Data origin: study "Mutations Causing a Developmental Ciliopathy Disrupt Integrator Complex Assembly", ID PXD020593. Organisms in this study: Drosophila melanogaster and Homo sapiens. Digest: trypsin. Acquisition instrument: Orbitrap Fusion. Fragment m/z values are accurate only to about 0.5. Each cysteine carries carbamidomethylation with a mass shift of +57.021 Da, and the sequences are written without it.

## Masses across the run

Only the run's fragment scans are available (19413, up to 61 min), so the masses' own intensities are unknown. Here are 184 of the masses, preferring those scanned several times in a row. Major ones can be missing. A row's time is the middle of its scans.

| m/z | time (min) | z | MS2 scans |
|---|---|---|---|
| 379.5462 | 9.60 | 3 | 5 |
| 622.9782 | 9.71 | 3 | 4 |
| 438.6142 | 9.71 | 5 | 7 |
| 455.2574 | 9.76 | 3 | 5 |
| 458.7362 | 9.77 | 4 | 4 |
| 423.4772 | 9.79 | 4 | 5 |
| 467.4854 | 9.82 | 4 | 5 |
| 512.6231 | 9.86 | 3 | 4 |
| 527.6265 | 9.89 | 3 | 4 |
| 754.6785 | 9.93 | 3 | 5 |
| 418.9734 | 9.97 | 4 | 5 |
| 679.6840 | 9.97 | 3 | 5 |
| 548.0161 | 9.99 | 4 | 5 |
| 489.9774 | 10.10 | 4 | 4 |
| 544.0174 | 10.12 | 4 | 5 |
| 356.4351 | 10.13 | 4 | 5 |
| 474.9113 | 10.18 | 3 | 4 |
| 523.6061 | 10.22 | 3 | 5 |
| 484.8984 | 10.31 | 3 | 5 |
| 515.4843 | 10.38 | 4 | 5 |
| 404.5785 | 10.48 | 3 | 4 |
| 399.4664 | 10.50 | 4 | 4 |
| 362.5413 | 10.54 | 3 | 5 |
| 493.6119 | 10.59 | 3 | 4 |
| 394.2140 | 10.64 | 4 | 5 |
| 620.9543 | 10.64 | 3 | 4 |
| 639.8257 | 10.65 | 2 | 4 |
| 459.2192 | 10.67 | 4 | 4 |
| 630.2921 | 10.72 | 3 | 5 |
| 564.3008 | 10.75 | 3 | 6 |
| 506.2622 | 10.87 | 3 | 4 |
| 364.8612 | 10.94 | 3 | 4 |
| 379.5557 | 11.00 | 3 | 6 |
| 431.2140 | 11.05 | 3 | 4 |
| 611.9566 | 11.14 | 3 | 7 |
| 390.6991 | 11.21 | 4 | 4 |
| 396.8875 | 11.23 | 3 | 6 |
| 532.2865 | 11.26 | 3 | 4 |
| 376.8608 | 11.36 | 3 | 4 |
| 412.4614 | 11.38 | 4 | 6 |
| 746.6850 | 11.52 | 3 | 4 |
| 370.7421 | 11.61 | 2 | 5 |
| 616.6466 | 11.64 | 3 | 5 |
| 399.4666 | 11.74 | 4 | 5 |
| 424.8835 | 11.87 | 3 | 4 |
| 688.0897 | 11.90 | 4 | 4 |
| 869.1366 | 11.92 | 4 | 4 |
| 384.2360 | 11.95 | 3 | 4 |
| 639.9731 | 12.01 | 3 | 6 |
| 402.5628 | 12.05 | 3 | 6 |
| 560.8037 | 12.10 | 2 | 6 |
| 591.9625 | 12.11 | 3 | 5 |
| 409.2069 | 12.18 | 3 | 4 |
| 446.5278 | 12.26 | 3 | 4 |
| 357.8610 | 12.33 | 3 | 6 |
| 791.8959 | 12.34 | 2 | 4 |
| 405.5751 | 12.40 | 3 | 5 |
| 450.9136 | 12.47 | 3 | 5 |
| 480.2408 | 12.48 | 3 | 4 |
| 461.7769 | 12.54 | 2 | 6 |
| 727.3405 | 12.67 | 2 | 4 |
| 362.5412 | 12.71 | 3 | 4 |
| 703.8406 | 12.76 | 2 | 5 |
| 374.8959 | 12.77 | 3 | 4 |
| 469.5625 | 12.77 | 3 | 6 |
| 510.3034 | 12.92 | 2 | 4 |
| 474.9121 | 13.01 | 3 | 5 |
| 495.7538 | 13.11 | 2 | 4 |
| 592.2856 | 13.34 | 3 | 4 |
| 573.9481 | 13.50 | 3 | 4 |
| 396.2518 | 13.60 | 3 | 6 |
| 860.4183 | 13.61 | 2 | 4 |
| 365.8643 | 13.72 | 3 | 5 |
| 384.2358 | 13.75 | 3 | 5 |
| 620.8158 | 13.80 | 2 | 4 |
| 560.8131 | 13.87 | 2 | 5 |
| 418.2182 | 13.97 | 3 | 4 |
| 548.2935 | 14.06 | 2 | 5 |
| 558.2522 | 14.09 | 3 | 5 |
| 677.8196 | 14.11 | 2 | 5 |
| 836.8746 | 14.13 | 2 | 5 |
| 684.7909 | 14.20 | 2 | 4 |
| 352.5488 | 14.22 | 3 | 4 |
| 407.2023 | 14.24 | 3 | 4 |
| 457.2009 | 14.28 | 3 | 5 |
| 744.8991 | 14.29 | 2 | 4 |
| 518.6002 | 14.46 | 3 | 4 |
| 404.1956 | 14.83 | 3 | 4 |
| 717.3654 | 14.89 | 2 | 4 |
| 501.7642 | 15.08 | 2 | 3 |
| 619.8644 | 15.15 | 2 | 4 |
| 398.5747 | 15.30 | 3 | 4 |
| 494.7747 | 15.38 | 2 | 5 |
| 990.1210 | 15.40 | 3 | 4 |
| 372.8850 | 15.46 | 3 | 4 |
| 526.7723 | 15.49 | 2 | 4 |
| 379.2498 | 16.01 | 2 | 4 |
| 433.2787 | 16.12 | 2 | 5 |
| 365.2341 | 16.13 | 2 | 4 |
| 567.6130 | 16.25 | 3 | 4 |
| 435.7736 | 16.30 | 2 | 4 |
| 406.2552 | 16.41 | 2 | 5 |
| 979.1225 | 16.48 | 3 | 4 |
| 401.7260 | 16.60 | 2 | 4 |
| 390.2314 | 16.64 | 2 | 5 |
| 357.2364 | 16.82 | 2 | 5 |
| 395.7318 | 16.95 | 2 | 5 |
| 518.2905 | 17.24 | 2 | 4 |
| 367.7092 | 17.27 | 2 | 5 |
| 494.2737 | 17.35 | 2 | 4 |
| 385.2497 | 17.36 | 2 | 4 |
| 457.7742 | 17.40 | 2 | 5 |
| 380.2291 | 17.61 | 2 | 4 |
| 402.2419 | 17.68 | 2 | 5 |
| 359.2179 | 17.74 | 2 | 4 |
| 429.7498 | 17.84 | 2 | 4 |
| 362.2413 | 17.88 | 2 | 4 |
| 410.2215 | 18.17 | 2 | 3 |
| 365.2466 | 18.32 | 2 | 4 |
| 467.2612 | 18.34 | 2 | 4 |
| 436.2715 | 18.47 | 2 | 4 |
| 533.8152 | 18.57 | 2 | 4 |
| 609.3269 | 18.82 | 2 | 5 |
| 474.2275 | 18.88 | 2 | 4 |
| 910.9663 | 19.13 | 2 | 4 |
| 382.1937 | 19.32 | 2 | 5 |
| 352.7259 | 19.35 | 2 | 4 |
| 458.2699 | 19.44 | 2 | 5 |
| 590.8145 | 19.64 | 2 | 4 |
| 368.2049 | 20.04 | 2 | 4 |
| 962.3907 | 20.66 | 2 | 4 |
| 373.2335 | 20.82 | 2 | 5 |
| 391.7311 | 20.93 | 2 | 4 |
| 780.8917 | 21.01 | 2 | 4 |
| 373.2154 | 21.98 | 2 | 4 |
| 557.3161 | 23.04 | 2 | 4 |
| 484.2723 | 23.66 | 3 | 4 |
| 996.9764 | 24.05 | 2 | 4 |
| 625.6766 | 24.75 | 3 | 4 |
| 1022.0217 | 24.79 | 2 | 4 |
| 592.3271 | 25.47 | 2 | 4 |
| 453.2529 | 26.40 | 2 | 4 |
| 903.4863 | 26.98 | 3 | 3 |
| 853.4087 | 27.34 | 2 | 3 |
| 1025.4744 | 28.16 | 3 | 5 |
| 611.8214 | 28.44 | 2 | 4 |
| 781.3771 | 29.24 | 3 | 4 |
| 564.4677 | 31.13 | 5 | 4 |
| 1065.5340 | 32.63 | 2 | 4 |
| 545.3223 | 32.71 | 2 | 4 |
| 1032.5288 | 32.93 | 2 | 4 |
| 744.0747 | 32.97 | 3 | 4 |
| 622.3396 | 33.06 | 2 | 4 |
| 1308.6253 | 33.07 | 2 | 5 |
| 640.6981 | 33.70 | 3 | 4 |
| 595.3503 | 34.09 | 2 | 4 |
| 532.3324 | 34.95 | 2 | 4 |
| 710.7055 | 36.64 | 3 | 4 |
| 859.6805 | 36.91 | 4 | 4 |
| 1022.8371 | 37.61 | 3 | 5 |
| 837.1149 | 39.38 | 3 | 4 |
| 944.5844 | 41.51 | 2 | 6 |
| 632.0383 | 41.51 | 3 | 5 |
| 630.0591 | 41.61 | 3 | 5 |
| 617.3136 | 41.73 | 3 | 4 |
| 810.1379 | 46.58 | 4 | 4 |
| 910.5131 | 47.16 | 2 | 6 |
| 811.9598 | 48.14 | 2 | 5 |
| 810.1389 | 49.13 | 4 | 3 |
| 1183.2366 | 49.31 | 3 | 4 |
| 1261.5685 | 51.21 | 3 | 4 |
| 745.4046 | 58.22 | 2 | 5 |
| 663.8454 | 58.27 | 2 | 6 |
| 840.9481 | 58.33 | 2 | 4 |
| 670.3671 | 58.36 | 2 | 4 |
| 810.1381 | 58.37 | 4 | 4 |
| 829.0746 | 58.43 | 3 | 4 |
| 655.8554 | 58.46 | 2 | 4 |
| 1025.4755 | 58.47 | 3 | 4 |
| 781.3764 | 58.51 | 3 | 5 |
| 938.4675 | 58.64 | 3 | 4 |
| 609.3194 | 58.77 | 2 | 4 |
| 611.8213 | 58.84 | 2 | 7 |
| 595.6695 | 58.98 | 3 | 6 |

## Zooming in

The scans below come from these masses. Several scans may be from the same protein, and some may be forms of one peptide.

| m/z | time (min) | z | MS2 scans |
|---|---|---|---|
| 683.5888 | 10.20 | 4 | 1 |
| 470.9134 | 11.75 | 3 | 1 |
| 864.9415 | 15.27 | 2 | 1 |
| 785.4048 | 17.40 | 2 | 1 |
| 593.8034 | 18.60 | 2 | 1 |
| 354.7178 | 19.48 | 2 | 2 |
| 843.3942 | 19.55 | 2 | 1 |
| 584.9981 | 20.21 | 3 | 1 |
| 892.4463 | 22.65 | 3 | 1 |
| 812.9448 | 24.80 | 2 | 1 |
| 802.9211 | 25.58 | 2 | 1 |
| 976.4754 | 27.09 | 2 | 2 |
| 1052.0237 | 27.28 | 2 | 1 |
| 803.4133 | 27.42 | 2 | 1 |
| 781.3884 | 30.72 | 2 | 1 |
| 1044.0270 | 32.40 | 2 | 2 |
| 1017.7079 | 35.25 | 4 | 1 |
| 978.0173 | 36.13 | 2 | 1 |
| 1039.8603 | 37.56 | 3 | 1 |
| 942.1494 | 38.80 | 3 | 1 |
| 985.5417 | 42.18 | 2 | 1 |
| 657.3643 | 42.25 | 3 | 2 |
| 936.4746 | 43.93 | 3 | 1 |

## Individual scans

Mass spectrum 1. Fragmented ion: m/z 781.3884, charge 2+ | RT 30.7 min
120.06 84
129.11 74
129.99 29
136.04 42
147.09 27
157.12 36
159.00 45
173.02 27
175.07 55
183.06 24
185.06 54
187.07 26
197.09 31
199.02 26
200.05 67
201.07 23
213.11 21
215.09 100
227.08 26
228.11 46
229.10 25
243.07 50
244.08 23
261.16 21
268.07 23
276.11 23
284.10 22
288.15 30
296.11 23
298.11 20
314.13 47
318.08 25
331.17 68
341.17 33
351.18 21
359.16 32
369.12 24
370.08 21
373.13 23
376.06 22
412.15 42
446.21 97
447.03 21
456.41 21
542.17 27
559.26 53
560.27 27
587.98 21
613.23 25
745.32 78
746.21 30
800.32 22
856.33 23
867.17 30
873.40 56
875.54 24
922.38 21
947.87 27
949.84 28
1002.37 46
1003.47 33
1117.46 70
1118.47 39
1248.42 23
Peak assignments:
- 175.07: y1
- 288.15: y2
- 359.16: y3
- 446.21: y4
- 559.26: y5
- 745.32: y6
- 373.13: y6++
- 873.40: y7
- 1002.37: y8
- 1117.46: y9
- 1248.42: y10
- 243.07: b2
- 314.13: b3
- 157.12: y1-H2O
- 341.17: y3-H2O
- 296.11: b3-H2O
- 542.17: b5-H2O
- 800.32: b7-NH3
- 215.09: a2
- 159.00: Imm-W
- 447.03: y4 iso1
- 746.21: y6 iso1
- 1003.47: y8 iso1
- 1118.47: y9 iso1
Ranking:
- ELAMDEQWISALR - 0.99

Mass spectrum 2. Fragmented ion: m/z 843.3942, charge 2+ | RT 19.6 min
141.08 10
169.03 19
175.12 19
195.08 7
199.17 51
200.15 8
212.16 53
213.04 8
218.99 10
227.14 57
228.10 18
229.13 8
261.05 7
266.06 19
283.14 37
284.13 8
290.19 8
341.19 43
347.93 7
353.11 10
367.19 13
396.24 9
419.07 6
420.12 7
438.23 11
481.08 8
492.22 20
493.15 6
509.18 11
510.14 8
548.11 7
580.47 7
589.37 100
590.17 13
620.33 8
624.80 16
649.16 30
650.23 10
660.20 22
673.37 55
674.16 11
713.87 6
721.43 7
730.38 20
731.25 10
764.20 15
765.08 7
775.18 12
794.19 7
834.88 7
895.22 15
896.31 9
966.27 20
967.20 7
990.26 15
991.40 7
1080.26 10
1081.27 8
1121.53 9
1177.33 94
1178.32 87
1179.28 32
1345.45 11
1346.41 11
Peak assignments:
- 175.12: y1
- 290.19: y2
- 419.07: y3
- 548.11: y4
- 649.16: y5
- 764.20: y6
- 895.22: y7
- 966.27: y8
- 1080.26: y9
- 1177.33: y10
- 589.37: y10++
- 624.80: y11++
- 1345.45: y12
- 673.37: y12++
- 730.38: y13++
- 227.14: b2
- 341.19: b3
- 438.23: b4
- 509.18: b5
- 721.43: y13-H2O++
- 420.12: b4-H2O
- 492.22: b5-NH3
- 199.17: a2
- 481.08: a5
- 493.15: b5-NH3 iso1
- 650.23: y5 iso1
- 765.08: y6 iso1
- 896.31: y7 iso1
- 967.20: y8 iso1
- 1081.27: y9 iso1
- 1178.32: y10 iso1
- 1346.41: y12 iso1
Ranking:
- LLNPAPNAMDTEEDR - 0.99

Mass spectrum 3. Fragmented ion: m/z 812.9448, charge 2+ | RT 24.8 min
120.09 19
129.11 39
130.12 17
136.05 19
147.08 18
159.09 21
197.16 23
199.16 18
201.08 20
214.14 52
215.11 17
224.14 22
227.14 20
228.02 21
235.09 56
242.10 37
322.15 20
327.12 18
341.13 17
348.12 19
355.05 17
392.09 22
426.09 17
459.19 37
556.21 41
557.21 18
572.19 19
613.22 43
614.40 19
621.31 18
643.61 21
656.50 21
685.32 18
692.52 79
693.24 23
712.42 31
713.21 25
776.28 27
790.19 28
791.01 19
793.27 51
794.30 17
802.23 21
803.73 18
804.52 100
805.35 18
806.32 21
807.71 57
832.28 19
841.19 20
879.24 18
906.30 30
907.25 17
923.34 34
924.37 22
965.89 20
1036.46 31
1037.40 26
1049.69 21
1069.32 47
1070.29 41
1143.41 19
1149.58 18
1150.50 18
Peak assignments:
- 147.08: y1
- 459.19: y5
- 556.21: y6
- 613.22: y7
- 776.28: y8
- 923.34: y9
- 1036.46: y10
- 1149.58: y11
- 692.52: y13++
- 242.10: b2
- 129.11: y1-H2O
- 906.30: y9-NH3
- 224.14: b2-H2O
- 322.15: b3-NH3
- 572.19: b5-NH3
- 685.32: b6-NH3
- 832.28: b7-NH3
- 214.14: a2
- 803.73: prec-H2O++
- 120.09: Imm-F
- 136.05: Imm-Y
- 557.21: y6 iso1
- 614.40: y7 iso1
- 907.25: y9-NH3 iso1
- 924.37: y9 iso1
- 1037.40: y10 iso1
Ranking:
- QLPHLLFYGPPGTGK - 0.99

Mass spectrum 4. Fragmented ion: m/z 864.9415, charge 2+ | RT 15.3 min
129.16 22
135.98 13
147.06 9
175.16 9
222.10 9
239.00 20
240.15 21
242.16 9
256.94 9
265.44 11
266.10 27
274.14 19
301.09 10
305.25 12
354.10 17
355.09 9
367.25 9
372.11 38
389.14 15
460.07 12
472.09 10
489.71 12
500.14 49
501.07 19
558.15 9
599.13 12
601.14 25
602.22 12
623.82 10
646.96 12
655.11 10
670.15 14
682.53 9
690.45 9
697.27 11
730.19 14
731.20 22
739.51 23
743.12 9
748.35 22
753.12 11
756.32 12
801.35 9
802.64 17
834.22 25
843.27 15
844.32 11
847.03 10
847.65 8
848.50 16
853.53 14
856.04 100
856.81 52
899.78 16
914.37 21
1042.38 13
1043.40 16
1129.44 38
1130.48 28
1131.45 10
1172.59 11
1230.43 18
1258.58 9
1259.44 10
Peak assignments:
- 175.16: y1
- 274.14: y2
- 500.14: y4
- 730.19: y6
- 843.27: y7
- 914.37: y8
- 1042.38: y10
- 1258.58: y12
- 256.94: b2
- 372.11: b3
- 558.15: b5
- 239.00: b2-H2O
- 240.15: b2-NH3
- 354.10: b3-H2O
- 670.15: b6-NH3
- 856.04: prec-H2O++
- 501.07: y4 iso1
Ranking:
- QKDVSEGAALTEPEVR - 0.99

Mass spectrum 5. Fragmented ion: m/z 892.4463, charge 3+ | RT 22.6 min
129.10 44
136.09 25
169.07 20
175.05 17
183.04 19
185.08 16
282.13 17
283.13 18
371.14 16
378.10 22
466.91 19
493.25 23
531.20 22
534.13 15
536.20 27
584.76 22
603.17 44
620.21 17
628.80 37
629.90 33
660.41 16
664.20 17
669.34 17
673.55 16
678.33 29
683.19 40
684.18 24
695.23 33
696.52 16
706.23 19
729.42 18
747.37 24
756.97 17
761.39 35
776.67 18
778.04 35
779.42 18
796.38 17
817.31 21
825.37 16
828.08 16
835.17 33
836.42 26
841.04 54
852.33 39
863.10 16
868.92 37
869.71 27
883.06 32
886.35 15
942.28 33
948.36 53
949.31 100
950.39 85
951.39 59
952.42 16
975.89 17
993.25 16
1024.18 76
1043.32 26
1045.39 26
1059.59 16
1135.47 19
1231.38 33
Peak assignments:
- 378.10: y4
- 536.20: y6
- 683.19: y7
- 841.04: y9
- 942.28: y10
- 1043.32: y11
- 1231.38: y13
- 1059.59: y23++
- 175.05: b2
- 835.17: b9
- 466.91: b10++
- 1045.39: b11
- 129.10: y1-H2O
- 628.80: b14-H2O++
- 678.33: b15-H2O++
- 817.31: b9-H2O or b18++
- 886.35: prec-H2O+++
- 136.09: Imm-Y
Ranking:
- SSKPSAGGYPIAASVATSTTSAFASSSGK - 0.90

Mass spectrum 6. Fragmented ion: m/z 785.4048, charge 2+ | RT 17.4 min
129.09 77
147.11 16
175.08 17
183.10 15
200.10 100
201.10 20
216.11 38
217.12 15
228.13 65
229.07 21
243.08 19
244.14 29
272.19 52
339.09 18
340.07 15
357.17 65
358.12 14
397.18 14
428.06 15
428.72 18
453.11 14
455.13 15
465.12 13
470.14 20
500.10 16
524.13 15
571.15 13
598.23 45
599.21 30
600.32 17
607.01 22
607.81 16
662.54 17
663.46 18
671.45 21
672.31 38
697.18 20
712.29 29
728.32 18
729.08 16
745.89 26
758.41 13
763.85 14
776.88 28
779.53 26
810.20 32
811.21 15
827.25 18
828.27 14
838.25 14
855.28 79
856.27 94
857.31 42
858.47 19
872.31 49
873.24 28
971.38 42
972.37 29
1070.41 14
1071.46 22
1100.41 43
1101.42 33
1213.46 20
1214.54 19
Peak assignments:
- 175.08: y1
- 272.19: y2
- 598.23: y5
- 712.29: y6
- 872.31: y7
- 971.38: y8
- 1100.41: y9
- 1213.46: y10
- 672.31: y11++
- 728.32: y12++
- 228.13: b2
- 357.17: b3
- 470.14: b4
- 855.28: y7-NH3
- 339.09: b3-H2O
- 453.11: b4-NH3
- 200.10: a2
- 571.15: a5
- 358.12: b3 iso1
- 873.24: y7 iso1
- 1101.42: y9 iso1
- 1214.54: y10 iso1
Ranking:
- NIELEVCNPTKPR - 0.99

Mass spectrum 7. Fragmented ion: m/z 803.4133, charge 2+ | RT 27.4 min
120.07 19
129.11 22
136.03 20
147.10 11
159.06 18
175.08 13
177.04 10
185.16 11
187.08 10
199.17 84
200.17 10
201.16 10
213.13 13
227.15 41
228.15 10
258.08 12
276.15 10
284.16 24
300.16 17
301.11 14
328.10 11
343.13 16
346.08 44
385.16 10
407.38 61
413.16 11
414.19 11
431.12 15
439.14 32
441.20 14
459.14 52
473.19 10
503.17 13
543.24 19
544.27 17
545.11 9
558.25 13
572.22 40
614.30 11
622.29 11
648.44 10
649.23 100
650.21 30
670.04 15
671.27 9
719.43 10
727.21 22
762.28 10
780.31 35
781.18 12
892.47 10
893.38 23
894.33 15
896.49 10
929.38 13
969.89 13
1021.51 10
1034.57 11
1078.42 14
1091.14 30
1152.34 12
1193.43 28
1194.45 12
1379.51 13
Peak assignments:
- 147.10: y1
- 276.15: y2
- 439.14: y3
- 649.23: y5
- 780.31: y6
- 893.38: y7
- 1021.51: y8
- 1078.42: y9
- 1193.43: y10
- 1379.51: y12
- 227.15: b2
- 284.16: b3
- 413.16: b4
- 129.11: y1-H2O
- 258.08: y2-H2O
- 762.28: y6-H2O
- 199.17: a2
- 385.16: a4
- 929.38: a9
- 136.03: Imm-Y
- 650.21: y5 iso1
- 781.18: y6 iso1
- 894.33: y7 iso1
- 1194.45: y10 iso1
Ranking:
- ILGEN[Deamidated]GQLMPIYEK - 0.99

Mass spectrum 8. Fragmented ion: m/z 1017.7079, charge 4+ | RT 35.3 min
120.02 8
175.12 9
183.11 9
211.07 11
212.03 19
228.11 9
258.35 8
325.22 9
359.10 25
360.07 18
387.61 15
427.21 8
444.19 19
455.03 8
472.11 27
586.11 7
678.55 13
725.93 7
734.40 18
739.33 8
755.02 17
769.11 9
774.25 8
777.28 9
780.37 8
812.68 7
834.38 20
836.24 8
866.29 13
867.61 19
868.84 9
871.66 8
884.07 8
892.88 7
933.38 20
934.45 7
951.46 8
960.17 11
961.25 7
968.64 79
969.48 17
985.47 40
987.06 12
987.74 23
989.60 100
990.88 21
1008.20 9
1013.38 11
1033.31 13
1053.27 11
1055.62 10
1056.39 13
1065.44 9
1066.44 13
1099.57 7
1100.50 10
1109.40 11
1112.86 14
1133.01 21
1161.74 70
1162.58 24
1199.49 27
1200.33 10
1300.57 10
Peak assignments: nothing assigned
Ranking: not identified

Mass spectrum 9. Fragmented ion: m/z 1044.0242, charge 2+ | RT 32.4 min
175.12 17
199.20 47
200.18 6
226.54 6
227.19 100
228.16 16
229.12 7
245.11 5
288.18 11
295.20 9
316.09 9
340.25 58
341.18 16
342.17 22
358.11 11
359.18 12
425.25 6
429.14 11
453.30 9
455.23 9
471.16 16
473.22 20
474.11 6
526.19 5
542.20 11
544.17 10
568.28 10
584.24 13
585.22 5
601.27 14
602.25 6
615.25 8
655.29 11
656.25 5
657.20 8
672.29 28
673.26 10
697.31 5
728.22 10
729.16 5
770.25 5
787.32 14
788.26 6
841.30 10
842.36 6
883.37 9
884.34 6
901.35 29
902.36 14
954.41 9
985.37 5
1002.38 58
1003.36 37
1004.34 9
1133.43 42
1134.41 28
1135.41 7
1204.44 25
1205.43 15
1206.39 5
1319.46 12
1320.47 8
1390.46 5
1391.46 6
Peak assignments:
- 175.12: y1
- 288.18: y2
- 359.18: y3
- 473.22: y4
- 601.27: y5
- 672.29: y6
- 787.32: y7
- 901.35: y8
- 1002.38: y9
- 1133.43: y10
- 1204.44: y11
- 1319.46: y12
- 1390.46: y13
- 227.19: b2
- 340.25: b3
- 453.30: b4
- 568.28: b5
- 697.31: b6
- 883.37: b8
- 954.41: b9
- 342.17: y3-NH3
- 455.23: y4-H2O
- 584.24: y5-NH3
- 655.29: y6-NH3
- 770.25: y7-NH3
- 985.37: y9-NH3
- 199.20: a2
- 425.25: a4
- 474.11: y4 iso1
- 585.22: y5-NH3 iso1
- 602.25: y5 iso1
- 656.25: y6-NH3 iso1
- 673.26: y6 iso1
- 788.26: y7 iso1
- 902.36: y8 iso1
- 1003.36: y9 iso1
- 1134.41: y10 iso1
- 1205.43: y11 iso1
- 1320.47: y12 iso1
Ranking:
- LIILDEADAMTNDAQNALR - 0.99

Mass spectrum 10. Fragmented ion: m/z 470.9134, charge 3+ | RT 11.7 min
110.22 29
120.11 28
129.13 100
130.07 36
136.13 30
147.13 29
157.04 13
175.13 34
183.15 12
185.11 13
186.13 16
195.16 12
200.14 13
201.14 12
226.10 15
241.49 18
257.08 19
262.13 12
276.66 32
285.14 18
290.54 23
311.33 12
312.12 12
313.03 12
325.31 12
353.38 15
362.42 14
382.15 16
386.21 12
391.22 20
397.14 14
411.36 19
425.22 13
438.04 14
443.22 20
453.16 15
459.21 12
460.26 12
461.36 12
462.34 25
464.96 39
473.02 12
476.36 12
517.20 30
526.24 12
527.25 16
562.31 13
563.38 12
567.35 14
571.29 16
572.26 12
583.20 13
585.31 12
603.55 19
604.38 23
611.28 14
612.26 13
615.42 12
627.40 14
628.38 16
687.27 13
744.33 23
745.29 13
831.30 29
Peak assignments:
- 175.13: y1
- 517.20: y4
- 687.27: y6
- 744.33: y7
- 831.30: y8
- 285.14: b2
- 386.21: b3
- 443.22: b4
- 391.22: b8++
- 157.04: y1-H2O
- 257.08: a2
- 425.22: b4-H2O or y12+++
- 562.31: b11++ or b5-H2O
- 464.96: prec-H2O+++
- 120.11: Imm-F
- 745.29: y7 iso1
Ranking:
- HFTGHSGGITQLR - 0.99

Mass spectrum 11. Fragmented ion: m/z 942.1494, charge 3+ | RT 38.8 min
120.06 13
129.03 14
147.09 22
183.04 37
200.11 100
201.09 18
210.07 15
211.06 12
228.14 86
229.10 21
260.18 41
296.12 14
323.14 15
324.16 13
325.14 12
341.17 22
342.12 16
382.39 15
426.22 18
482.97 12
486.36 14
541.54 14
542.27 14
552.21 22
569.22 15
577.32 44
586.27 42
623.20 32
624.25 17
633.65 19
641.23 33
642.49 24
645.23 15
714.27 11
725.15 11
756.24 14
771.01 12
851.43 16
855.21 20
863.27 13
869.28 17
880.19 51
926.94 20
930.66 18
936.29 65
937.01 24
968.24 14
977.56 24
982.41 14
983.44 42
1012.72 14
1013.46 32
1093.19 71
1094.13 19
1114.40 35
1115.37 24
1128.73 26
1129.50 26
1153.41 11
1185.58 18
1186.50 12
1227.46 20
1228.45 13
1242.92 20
Peak assignments:
- 147.09: y1
- 260.18: y2
- 641.23: y5
- 756.24: y6
- 869.28: y7
- 983.44: y8
- 1114.40: y9
- 1227.46: y10
- 714.27: y12++
- 771.01: y13++
- 863.27: y15++
- 926.94: y16++
- 977.56: y17++
- 1013.46: y18++
- 1093.19: y19++
- 1128.73: y20++
- 1185.58: y21++
- 1242.92: y22++
- 228.14: b2
- 341.17: b3
- 569.22: b5
- 586.27: b11++
- 129.03: y1-H2O
- 851.43: y7-H2O
- 210.07: b2-H2O
- 323.14: b3-H2O
- 1153.41: b11-H2O
- 200.11: a2
- 552.21: b5-NH3 or y14+++
- 936.29: prec-H2O+++
- 1115.37: y9 iso1
- 1228.45: y10 iso1
Ranking:
- QVINNACATQAILSLLMNLDHEDIK - 0.99

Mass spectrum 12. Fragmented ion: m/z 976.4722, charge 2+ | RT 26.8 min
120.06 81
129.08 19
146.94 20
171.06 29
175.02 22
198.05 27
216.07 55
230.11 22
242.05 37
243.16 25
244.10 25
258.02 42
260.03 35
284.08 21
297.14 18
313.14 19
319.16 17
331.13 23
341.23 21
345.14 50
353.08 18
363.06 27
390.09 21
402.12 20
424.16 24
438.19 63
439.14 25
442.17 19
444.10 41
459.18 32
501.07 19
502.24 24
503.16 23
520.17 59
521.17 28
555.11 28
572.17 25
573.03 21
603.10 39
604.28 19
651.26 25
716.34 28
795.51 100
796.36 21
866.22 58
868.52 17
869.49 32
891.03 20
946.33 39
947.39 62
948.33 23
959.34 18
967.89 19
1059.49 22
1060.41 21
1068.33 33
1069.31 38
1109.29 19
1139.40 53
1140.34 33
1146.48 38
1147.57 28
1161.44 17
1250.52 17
Peak assignments:
- 175.02: y1
- 520.17: y4
- 651.26: y5
- 866.22: y7
- 1068.33: y9
- 1139.40: y10
- 171.06: b2
- 242.05: b3
- 501.07: b5
- 572.17: b6
- 258.02: y2-H2O
- 502.24: y4-H2O
- 555.11: b6-NH3
- 345.14: a4
- 120.06: Imm-F
- 521.17: y4 iso1
- 1140.34: y10 iso1
Ranking:
- IGAMQALQASDSQMPFTR - 0.99

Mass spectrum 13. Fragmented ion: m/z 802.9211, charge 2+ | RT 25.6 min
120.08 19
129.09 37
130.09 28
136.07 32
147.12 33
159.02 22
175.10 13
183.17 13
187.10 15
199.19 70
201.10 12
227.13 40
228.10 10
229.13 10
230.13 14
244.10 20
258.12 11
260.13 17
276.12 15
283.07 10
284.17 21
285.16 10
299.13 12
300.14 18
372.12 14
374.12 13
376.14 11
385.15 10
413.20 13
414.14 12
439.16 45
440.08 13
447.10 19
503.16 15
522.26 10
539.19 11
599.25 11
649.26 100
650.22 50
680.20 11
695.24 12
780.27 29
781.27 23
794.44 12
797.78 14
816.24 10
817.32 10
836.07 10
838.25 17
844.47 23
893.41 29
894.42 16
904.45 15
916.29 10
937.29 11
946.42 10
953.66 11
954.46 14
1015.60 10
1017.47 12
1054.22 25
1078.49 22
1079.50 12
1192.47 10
Relative to scan 7, this peptide measures about 0.98 Da lighter. Shared peaks include scan 7's b4, y1, y2, y3, y5, y6, y7 and y9.
Peak assignments:
- 147.12: y1
- 276.12: y2
- 439.16: y3
- 649.26: y5
- 780.27: y6
- 893.41: y7
- 1078.49: y9
- 1192.47: y10
- 227.13: b2
- 284.17: b3
- 413.20: b4
- 129.09: y1-H2O
- 258.12: y2-H2O
- 695.24: b7-NH3
- 199.19: a2
- 385.15: a4
- 136.07: Imm-Y
- 440.08: y3 iso1
- 650.22: y5 iso1
- 894.42: y7 iso1
- 1079.50: y9 iso1
Ranking:
- ILGENGQLMPIYEK - 0.99

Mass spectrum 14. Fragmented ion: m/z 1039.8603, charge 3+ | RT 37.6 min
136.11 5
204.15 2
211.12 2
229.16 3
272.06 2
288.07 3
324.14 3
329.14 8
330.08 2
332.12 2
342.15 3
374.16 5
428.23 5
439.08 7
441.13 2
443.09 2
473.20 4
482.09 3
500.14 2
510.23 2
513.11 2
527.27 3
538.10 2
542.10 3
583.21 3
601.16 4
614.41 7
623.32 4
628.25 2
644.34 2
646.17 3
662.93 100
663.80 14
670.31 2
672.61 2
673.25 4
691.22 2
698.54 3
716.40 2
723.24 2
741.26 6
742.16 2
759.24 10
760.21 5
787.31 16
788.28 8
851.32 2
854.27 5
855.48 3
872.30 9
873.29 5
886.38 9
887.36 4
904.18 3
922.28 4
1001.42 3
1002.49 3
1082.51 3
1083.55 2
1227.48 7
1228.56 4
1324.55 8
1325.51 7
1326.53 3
Peak assignments:
- 272.06: y2
- 329.14: y3
- 428.23: y4
- 527.27: y5
- 787.31: y7
- 886.38: y8
- 1001.42: y9
- 1227.48: y11
- 1324.55: y12
- 662.93: y12++
- 342.15: b3
- 443.09: b4
- 500.14: b5
- 601.16: b6
- 759.24: b8
- 872.30: b9
- 1082.51: b11
- 716.40: b14++
- 673.25: y6-NH3
- 324.14: b3-H2O
- 482.09: b5-H2O
- 583.21: b6-H2O
- 670.31: b7-H2O
- 741.26: b8-H2O
- 854.27: b9-H2O
- 742.16: b8-H2O iso1
- 760.21: b8 iso1
- 788.28: y7 iso1
- 873.29: b9 iso1
- 1083.55: b11 iso1
- 1228.56: y11 iso1
- 1325.51: y12 iso1
Ranking:
- IDITGTSALPLYVSMCAPPEDVPYVVGPR - 0.99

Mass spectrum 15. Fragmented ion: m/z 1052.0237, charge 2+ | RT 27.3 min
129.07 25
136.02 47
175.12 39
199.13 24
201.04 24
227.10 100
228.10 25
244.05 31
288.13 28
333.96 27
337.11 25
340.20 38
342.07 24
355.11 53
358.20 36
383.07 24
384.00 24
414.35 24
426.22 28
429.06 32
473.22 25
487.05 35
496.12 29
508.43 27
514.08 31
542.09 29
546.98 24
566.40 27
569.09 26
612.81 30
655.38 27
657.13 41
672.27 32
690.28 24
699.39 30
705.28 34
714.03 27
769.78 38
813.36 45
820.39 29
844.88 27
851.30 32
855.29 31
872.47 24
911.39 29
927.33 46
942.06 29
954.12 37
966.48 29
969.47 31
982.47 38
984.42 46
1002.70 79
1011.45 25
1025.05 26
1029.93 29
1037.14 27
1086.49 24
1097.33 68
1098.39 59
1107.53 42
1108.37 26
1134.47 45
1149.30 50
Relative to scan 9, the neutral mass is about 16.00 Da heavier. Recurring here: that scan's b2, b3, y1, y2, y4, y6 and y9. Shifted by that mass: that scan's y10 to 1149.30.
Peak assignments:
- 175.12: y1
- 288.13: y2
- 473.22: y4
- 672.27: y6
- 1002.70: y9
- 1149.30: y10
- 227.10: b2
- 340.20: b3
- 342.07: y3-NH3
- 655.38: y6-NH3
- 199.13: a2
Ranking:
- LIILDEADAM[Oxidation]TNDAQNALR - 0.90

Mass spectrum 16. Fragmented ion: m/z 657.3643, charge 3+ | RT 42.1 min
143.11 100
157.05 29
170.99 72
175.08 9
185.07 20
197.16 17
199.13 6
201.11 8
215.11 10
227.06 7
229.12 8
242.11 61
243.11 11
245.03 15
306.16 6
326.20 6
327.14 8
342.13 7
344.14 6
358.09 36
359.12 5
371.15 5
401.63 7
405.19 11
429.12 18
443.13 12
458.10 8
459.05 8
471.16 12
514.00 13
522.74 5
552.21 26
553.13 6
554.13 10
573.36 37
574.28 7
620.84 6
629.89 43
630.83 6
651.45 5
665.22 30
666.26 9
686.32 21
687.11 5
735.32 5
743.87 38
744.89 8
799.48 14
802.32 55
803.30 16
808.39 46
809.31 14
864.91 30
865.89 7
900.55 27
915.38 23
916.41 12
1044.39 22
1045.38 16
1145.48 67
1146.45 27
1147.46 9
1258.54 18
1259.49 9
Peak assignments:
- 175.08: y1
- 306.16: y2
- 405.19: y3
- 552.21: y4
- 665.22: y5
- 802.32: y6
- 401.63: y6++
- 915.38: y7
- 1044.39: y8
- 522.74: y8++
- 1145.48: y9
- 573.36: y9++
- 1258.54: y10
- 629.89: y10++
- 686.32: y11++
- 743.87: y12++
- 808.39: y13++
- 864.91: y14++
- 900.55: y15++
- 170.99: b2
- 242.11: b3
- 157.05: y1-H2O
- 620.84: y10-H2O++
- 799.48: y13-H2O++
- 143.11: a2
- 327.14: a4
- 458.10: y7++ or y11+++
- 651.45: prec-H2O+++
- 553.13: y4 iso1
- 666.26: y5 iso1
- 803.30: y6 iso1
- 916.41: y7 iso1
- 1045.38: y8 iso1
- 1146.45: y9 iso1
- 1259.49: y10 iso1
Ranking:
- GLALEDIITELHLFVMR - 0.99

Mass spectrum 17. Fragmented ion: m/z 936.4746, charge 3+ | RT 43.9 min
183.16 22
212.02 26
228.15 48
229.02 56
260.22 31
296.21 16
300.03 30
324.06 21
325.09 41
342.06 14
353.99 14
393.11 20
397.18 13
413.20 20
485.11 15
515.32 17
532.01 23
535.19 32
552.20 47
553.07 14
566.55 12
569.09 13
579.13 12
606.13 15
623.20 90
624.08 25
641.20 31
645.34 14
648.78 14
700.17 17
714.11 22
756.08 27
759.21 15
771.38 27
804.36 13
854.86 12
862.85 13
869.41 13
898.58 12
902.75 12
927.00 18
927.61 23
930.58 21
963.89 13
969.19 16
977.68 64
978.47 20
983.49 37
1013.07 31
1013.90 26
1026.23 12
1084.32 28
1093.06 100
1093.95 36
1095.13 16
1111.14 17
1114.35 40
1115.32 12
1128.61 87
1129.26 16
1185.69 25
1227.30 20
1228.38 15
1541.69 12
Against scan 11, this peptide measures about 17.02 Da lighter. Shared peaks include scan 11's y13++, y15++, y16++, y17++, y18++, y19++, y20++ and y21++. Shifted by that mass: scan 11's b3 to 324.06, b5 to 552.20.
Peak assignments:
- 260.22: y2
- 641.20: y5
- 756.08: y6
- 869.41: y7
- 983.49: y8
- 1114.35: y9
- 1227.30: y10
- 714.11: y12++
- 771.38: y13++
- 862.85: y15++
- 927.00: y16++
- 977.68: y17++
- 1013.07: y18++
- 1093.06: y19++
- 1128.61: y20++
- 1185.69: y21++
- 324.06: b3
- 552.20: b5
- 623.20: b6
- 535.19: b5-NH3
- 606.13: b6-NH3
- 183.16: a2
- 296.21: a3
- 930.58: prec-H2O+++
- 553.07: b5 iso1
- 624.08: b6 iso1
- 1115.32: y9 iso1
- 1228.38: y10 iso1
Ranking:
- [Gln->pyro-Glu]-QVINNACATQAILSLLMNLDHEDIK - 0.99

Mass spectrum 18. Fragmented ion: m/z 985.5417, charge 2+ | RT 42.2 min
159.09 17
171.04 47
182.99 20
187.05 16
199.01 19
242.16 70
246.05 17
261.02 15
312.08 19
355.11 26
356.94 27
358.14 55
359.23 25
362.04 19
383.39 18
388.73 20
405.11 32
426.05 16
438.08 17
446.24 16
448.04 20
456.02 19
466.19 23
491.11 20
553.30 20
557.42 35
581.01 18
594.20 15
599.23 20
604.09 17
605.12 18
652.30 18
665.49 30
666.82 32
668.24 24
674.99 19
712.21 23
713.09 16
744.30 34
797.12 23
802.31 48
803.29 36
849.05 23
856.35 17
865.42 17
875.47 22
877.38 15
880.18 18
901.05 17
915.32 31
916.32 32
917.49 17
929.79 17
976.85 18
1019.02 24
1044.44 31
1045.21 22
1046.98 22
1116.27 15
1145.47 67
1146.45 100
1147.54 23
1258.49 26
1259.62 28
The same neutral mass as scan 16, in a different charge state and at about the same time. The peaks in common include that scan's b3, y3, y6, y7, y8, y9, y10 and y12++.
Peak assignments:
- 405.11: y3
- 802.31: y6
- 915.32: y7
- 1044.44: y8
- 1145.47: y9
- 1258.49: y10
- 744.30: y12++
- 171.04: b2
- 242.16: b3
- 355.11: b4
- 599.23: b6
- 712.21: b7
- 466.19: b5-H2O
Ranking:
- GLALEDIITELHLFVMR - 0.99

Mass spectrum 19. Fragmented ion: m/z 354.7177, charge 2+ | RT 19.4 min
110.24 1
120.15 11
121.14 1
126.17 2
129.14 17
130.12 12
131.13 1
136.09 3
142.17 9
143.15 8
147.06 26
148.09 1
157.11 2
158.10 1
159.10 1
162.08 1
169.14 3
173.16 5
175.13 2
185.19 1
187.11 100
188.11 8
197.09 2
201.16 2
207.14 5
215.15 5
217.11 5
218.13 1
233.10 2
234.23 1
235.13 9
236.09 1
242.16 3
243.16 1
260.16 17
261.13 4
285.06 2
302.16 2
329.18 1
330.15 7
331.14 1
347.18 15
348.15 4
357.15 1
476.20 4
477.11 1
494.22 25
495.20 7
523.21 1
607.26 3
Peak assignments: nothing assigned
Ranking: none found

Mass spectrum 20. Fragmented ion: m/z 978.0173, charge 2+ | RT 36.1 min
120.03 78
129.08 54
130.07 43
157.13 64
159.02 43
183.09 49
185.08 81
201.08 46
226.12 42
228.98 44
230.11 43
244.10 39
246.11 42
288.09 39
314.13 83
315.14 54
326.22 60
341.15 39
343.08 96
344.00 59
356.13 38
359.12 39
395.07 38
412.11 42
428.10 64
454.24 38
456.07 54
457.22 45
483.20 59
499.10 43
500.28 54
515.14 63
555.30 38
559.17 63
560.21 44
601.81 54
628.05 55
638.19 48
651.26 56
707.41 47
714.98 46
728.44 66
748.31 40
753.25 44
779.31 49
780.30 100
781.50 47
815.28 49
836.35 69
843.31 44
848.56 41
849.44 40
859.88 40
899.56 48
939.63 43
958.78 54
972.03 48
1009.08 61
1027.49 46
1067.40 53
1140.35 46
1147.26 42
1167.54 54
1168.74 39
Peak assignments: nothing assigned
Ranking: unassigned

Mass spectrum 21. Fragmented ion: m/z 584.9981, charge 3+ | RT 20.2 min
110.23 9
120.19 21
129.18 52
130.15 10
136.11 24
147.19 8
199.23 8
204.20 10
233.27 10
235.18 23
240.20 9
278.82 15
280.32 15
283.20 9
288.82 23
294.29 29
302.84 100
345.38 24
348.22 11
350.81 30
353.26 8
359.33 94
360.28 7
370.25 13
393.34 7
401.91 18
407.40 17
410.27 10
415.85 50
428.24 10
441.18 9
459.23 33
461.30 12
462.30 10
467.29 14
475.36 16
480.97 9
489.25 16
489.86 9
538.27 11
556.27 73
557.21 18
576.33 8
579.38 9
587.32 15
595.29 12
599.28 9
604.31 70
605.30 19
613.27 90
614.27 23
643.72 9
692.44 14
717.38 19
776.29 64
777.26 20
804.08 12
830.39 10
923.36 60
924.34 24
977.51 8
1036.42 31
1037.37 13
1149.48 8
Against scan 3, this peptide measures about 128.10 Da heavier. Recurring here: scan 3's y5, y6, y7, y8, y9, y10, y11 and y13++. Shifted by that mass: that scan's b2 to 370.25 (b3 here).
Peak assignments:
- 147.19: y1
- 204.20: y2
- 459.23: y5
- 556.27: y6
- 278.82: y6++
- 613.27: y7
- 776.29: y8
- 923.36: y9
- 1036.42: y10
- 1149.48: y11
- 643.72: y12++
- 692.44: y13++
- 129.18: b2++
- 370.25: b3
- 467.29: b4
- 604.31: b5
- 302.84: b5++
- 717.38: b6
- 359.33: b6++
- 830.39: b7
- 415.85: b7++
- 977.51: b8
- 489.25: b8++
- 599.28: b10++
- 441.18: y5-H2O
- 538.27: y6-H2O
- 595.29: y7-H2O
- 587.32: b5-NH3
- 576.33: a5
- 804.08: b15++ or y15-H2O++
- 136.11: Imm-Y
- 557.21: y6 iso1
- 605.30: b5 iso1
- 614.27: y7 iso1
- 777.26: y8 iso1
- 924.34: y9 iso1
- 1037.37: y10 iso1
Ranking:
- KQLPHLLFYGPPGTGK - 0.99

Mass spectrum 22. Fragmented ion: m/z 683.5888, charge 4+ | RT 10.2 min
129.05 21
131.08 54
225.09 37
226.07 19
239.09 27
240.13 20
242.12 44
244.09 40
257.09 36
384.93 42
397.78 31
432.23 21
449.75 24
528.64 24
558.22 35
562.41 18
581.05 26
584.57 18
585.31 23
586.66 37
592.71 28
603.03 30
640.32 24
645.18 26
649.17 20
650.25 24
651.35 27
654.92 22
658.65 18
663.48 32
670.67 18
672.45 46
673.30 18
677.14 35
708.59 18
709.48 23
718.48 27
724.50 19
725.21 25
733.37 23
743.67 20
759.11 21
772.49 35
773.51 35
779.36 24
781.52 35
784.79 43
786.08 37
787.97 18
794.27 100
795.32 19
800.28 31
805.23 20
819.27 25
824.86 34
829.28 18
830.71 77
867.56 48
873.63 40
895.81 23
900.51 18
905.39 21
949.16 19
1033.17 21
Peak assignments:
- 244.09: y2
- 432.23: y4
- 794.27: y7
- 397.78: y7++
- 873.63: y22+++
- 242.12: b2
- 585.31: b10++
- 649.17: b11++
- 129.05: y1-H2O
- 640.32: b11-H2O++
- 905.39: b15++ or y8-NH3
- 795.32: y7 iso1
Ranking:
- LQSYAHVNQQQQQQQQPHQSTPK - 0.90

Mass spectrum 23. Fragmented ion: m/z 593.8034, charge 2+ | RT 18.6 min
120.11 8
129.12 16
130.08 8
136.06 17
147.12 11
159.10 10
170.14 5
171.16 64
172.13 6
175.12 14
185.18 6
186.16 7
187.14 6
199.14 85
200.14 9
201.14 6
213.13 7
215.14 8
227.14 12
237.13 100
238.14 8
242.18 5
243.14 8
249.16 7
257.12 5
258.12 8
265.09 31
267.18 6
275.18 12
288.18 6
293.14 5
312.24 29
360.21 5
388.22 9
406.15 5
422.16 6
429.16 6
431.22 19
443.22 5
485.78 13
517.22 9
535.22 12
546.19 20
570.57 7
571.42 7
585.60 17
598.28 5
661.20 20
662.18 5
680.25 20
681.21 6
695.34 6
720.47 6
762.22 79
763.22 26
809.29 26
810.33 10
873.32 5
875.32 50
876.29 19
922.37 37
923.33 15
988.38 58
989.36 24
Peak assignments:
- 147.12: y1
- 275.18: y2
- 388.22: y3
- 517.22: y4
- 680.25: y5
- 809.29: y6
- 922.37: y7
- 265.09: b2
- 257.12: y2-H2O
- 258.12: y2-NH3
- 360.21: b3-H2O
- 237.13: a2
- 136.06: Imm-Y
- 681.21: y5 iso1
- 810.33: y6 iso1
- 923.33: y7 iso1
Ranking:
- TYIEYEIQK - 0.99

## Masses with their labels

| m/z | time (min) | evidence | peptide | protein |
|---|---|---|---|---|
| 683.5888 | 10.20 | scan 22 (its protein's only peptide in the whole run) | LQSYAHVNQQQQQQQQPHQSTPK | chn (rests on one peptide) |
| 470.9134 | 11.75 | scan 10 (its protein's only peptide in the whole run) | HFTGHSGGITQLR | Poc1 (rests on one peptide) |
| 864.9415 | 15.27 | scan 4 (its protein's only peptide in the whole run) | QKDVSEGAALTEPEVR | LD46404p (Q9VZV8) (rests on one peptide) |
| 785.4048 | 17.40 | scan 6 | NIELEVCNPTKPR | CG1785 |
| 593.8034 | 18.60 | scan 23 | TYIEYEIQK | Uch-L5 |
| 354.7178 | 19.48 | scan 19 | no label | - |
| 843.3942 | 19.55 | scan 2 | LLNPAPNAMDTEEDR | Uch-L5 |
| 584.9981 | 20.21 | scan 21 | KQLPHLLFYGPPGTGK | RfC3 |
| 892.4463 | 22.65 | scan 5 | SSKPSAGGYPIAASVATSTTSAFASSSGK | ocm |
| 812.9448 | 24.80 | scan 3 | QLPHLLFYGPPGTGK | RfC3 |
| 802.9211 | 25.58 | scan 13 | ILGENGQLMPIYEK | Uch-L5 |
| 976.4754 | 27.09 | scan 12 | IGAMQALQASDSQMPFTR | ocm |
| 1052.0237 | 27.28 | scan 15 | LIILDEADAM[Oxidation]TNDAQNALR | RfC3 |
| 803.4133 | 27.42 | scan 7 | ILGEN[Deamidated]GQLMPIYEK | Uch-L5 |
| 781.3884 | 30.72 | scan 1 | ELAMDEQWISALR | lds |
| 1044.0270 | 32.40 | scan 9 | LIILDEADAMTNDAQNALR | RfC3 |
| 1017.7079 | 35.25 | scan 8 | no label | - |
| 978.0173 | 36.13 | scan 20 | no label | - |
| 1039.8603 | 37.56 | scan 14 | IDITGTSALPLYVSMCAPPEDVPYVVGPR | CG13096 |
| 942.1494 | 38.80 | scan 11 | QVINNACATQAILSLLMNLDHEDIK | Uch-L5 |
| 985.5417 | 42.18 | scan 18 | GLALEDIITELHLFVMR | RfC3 |
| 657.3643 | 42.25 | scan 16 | GLALEDIITELHLFVMR | RfC3 |
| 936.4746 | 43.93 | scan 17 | [Gln->pyro-Glu]-QVINNACATQAILSLLMNLDHEDIK | Uch-L5 |

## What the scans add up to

- Scans 2, 7, 11, 13, 17 and 23: 4 peptides of Ubiquitin carboxyl-terminal hydrolase (Uch-L5, Q9XZ61). These scans cover residues 80-104, 237-251, 260-268 and 293-306 of its 324 residues.
- Scans 3, 9, 15, 16, 18 and 21: 4 peptides of Activator 1 subunit 5 (RfC3, Q9VKW3). These scans cover residues 42-57, 112-130 and 266-282 of its 332 residues.
- Scans 5 and 12: 2 peptides of Over compensating males, isoform A (ocm, Q9W198). These scans cover residues 414-431 and 1500-1528 of its 2175 residues.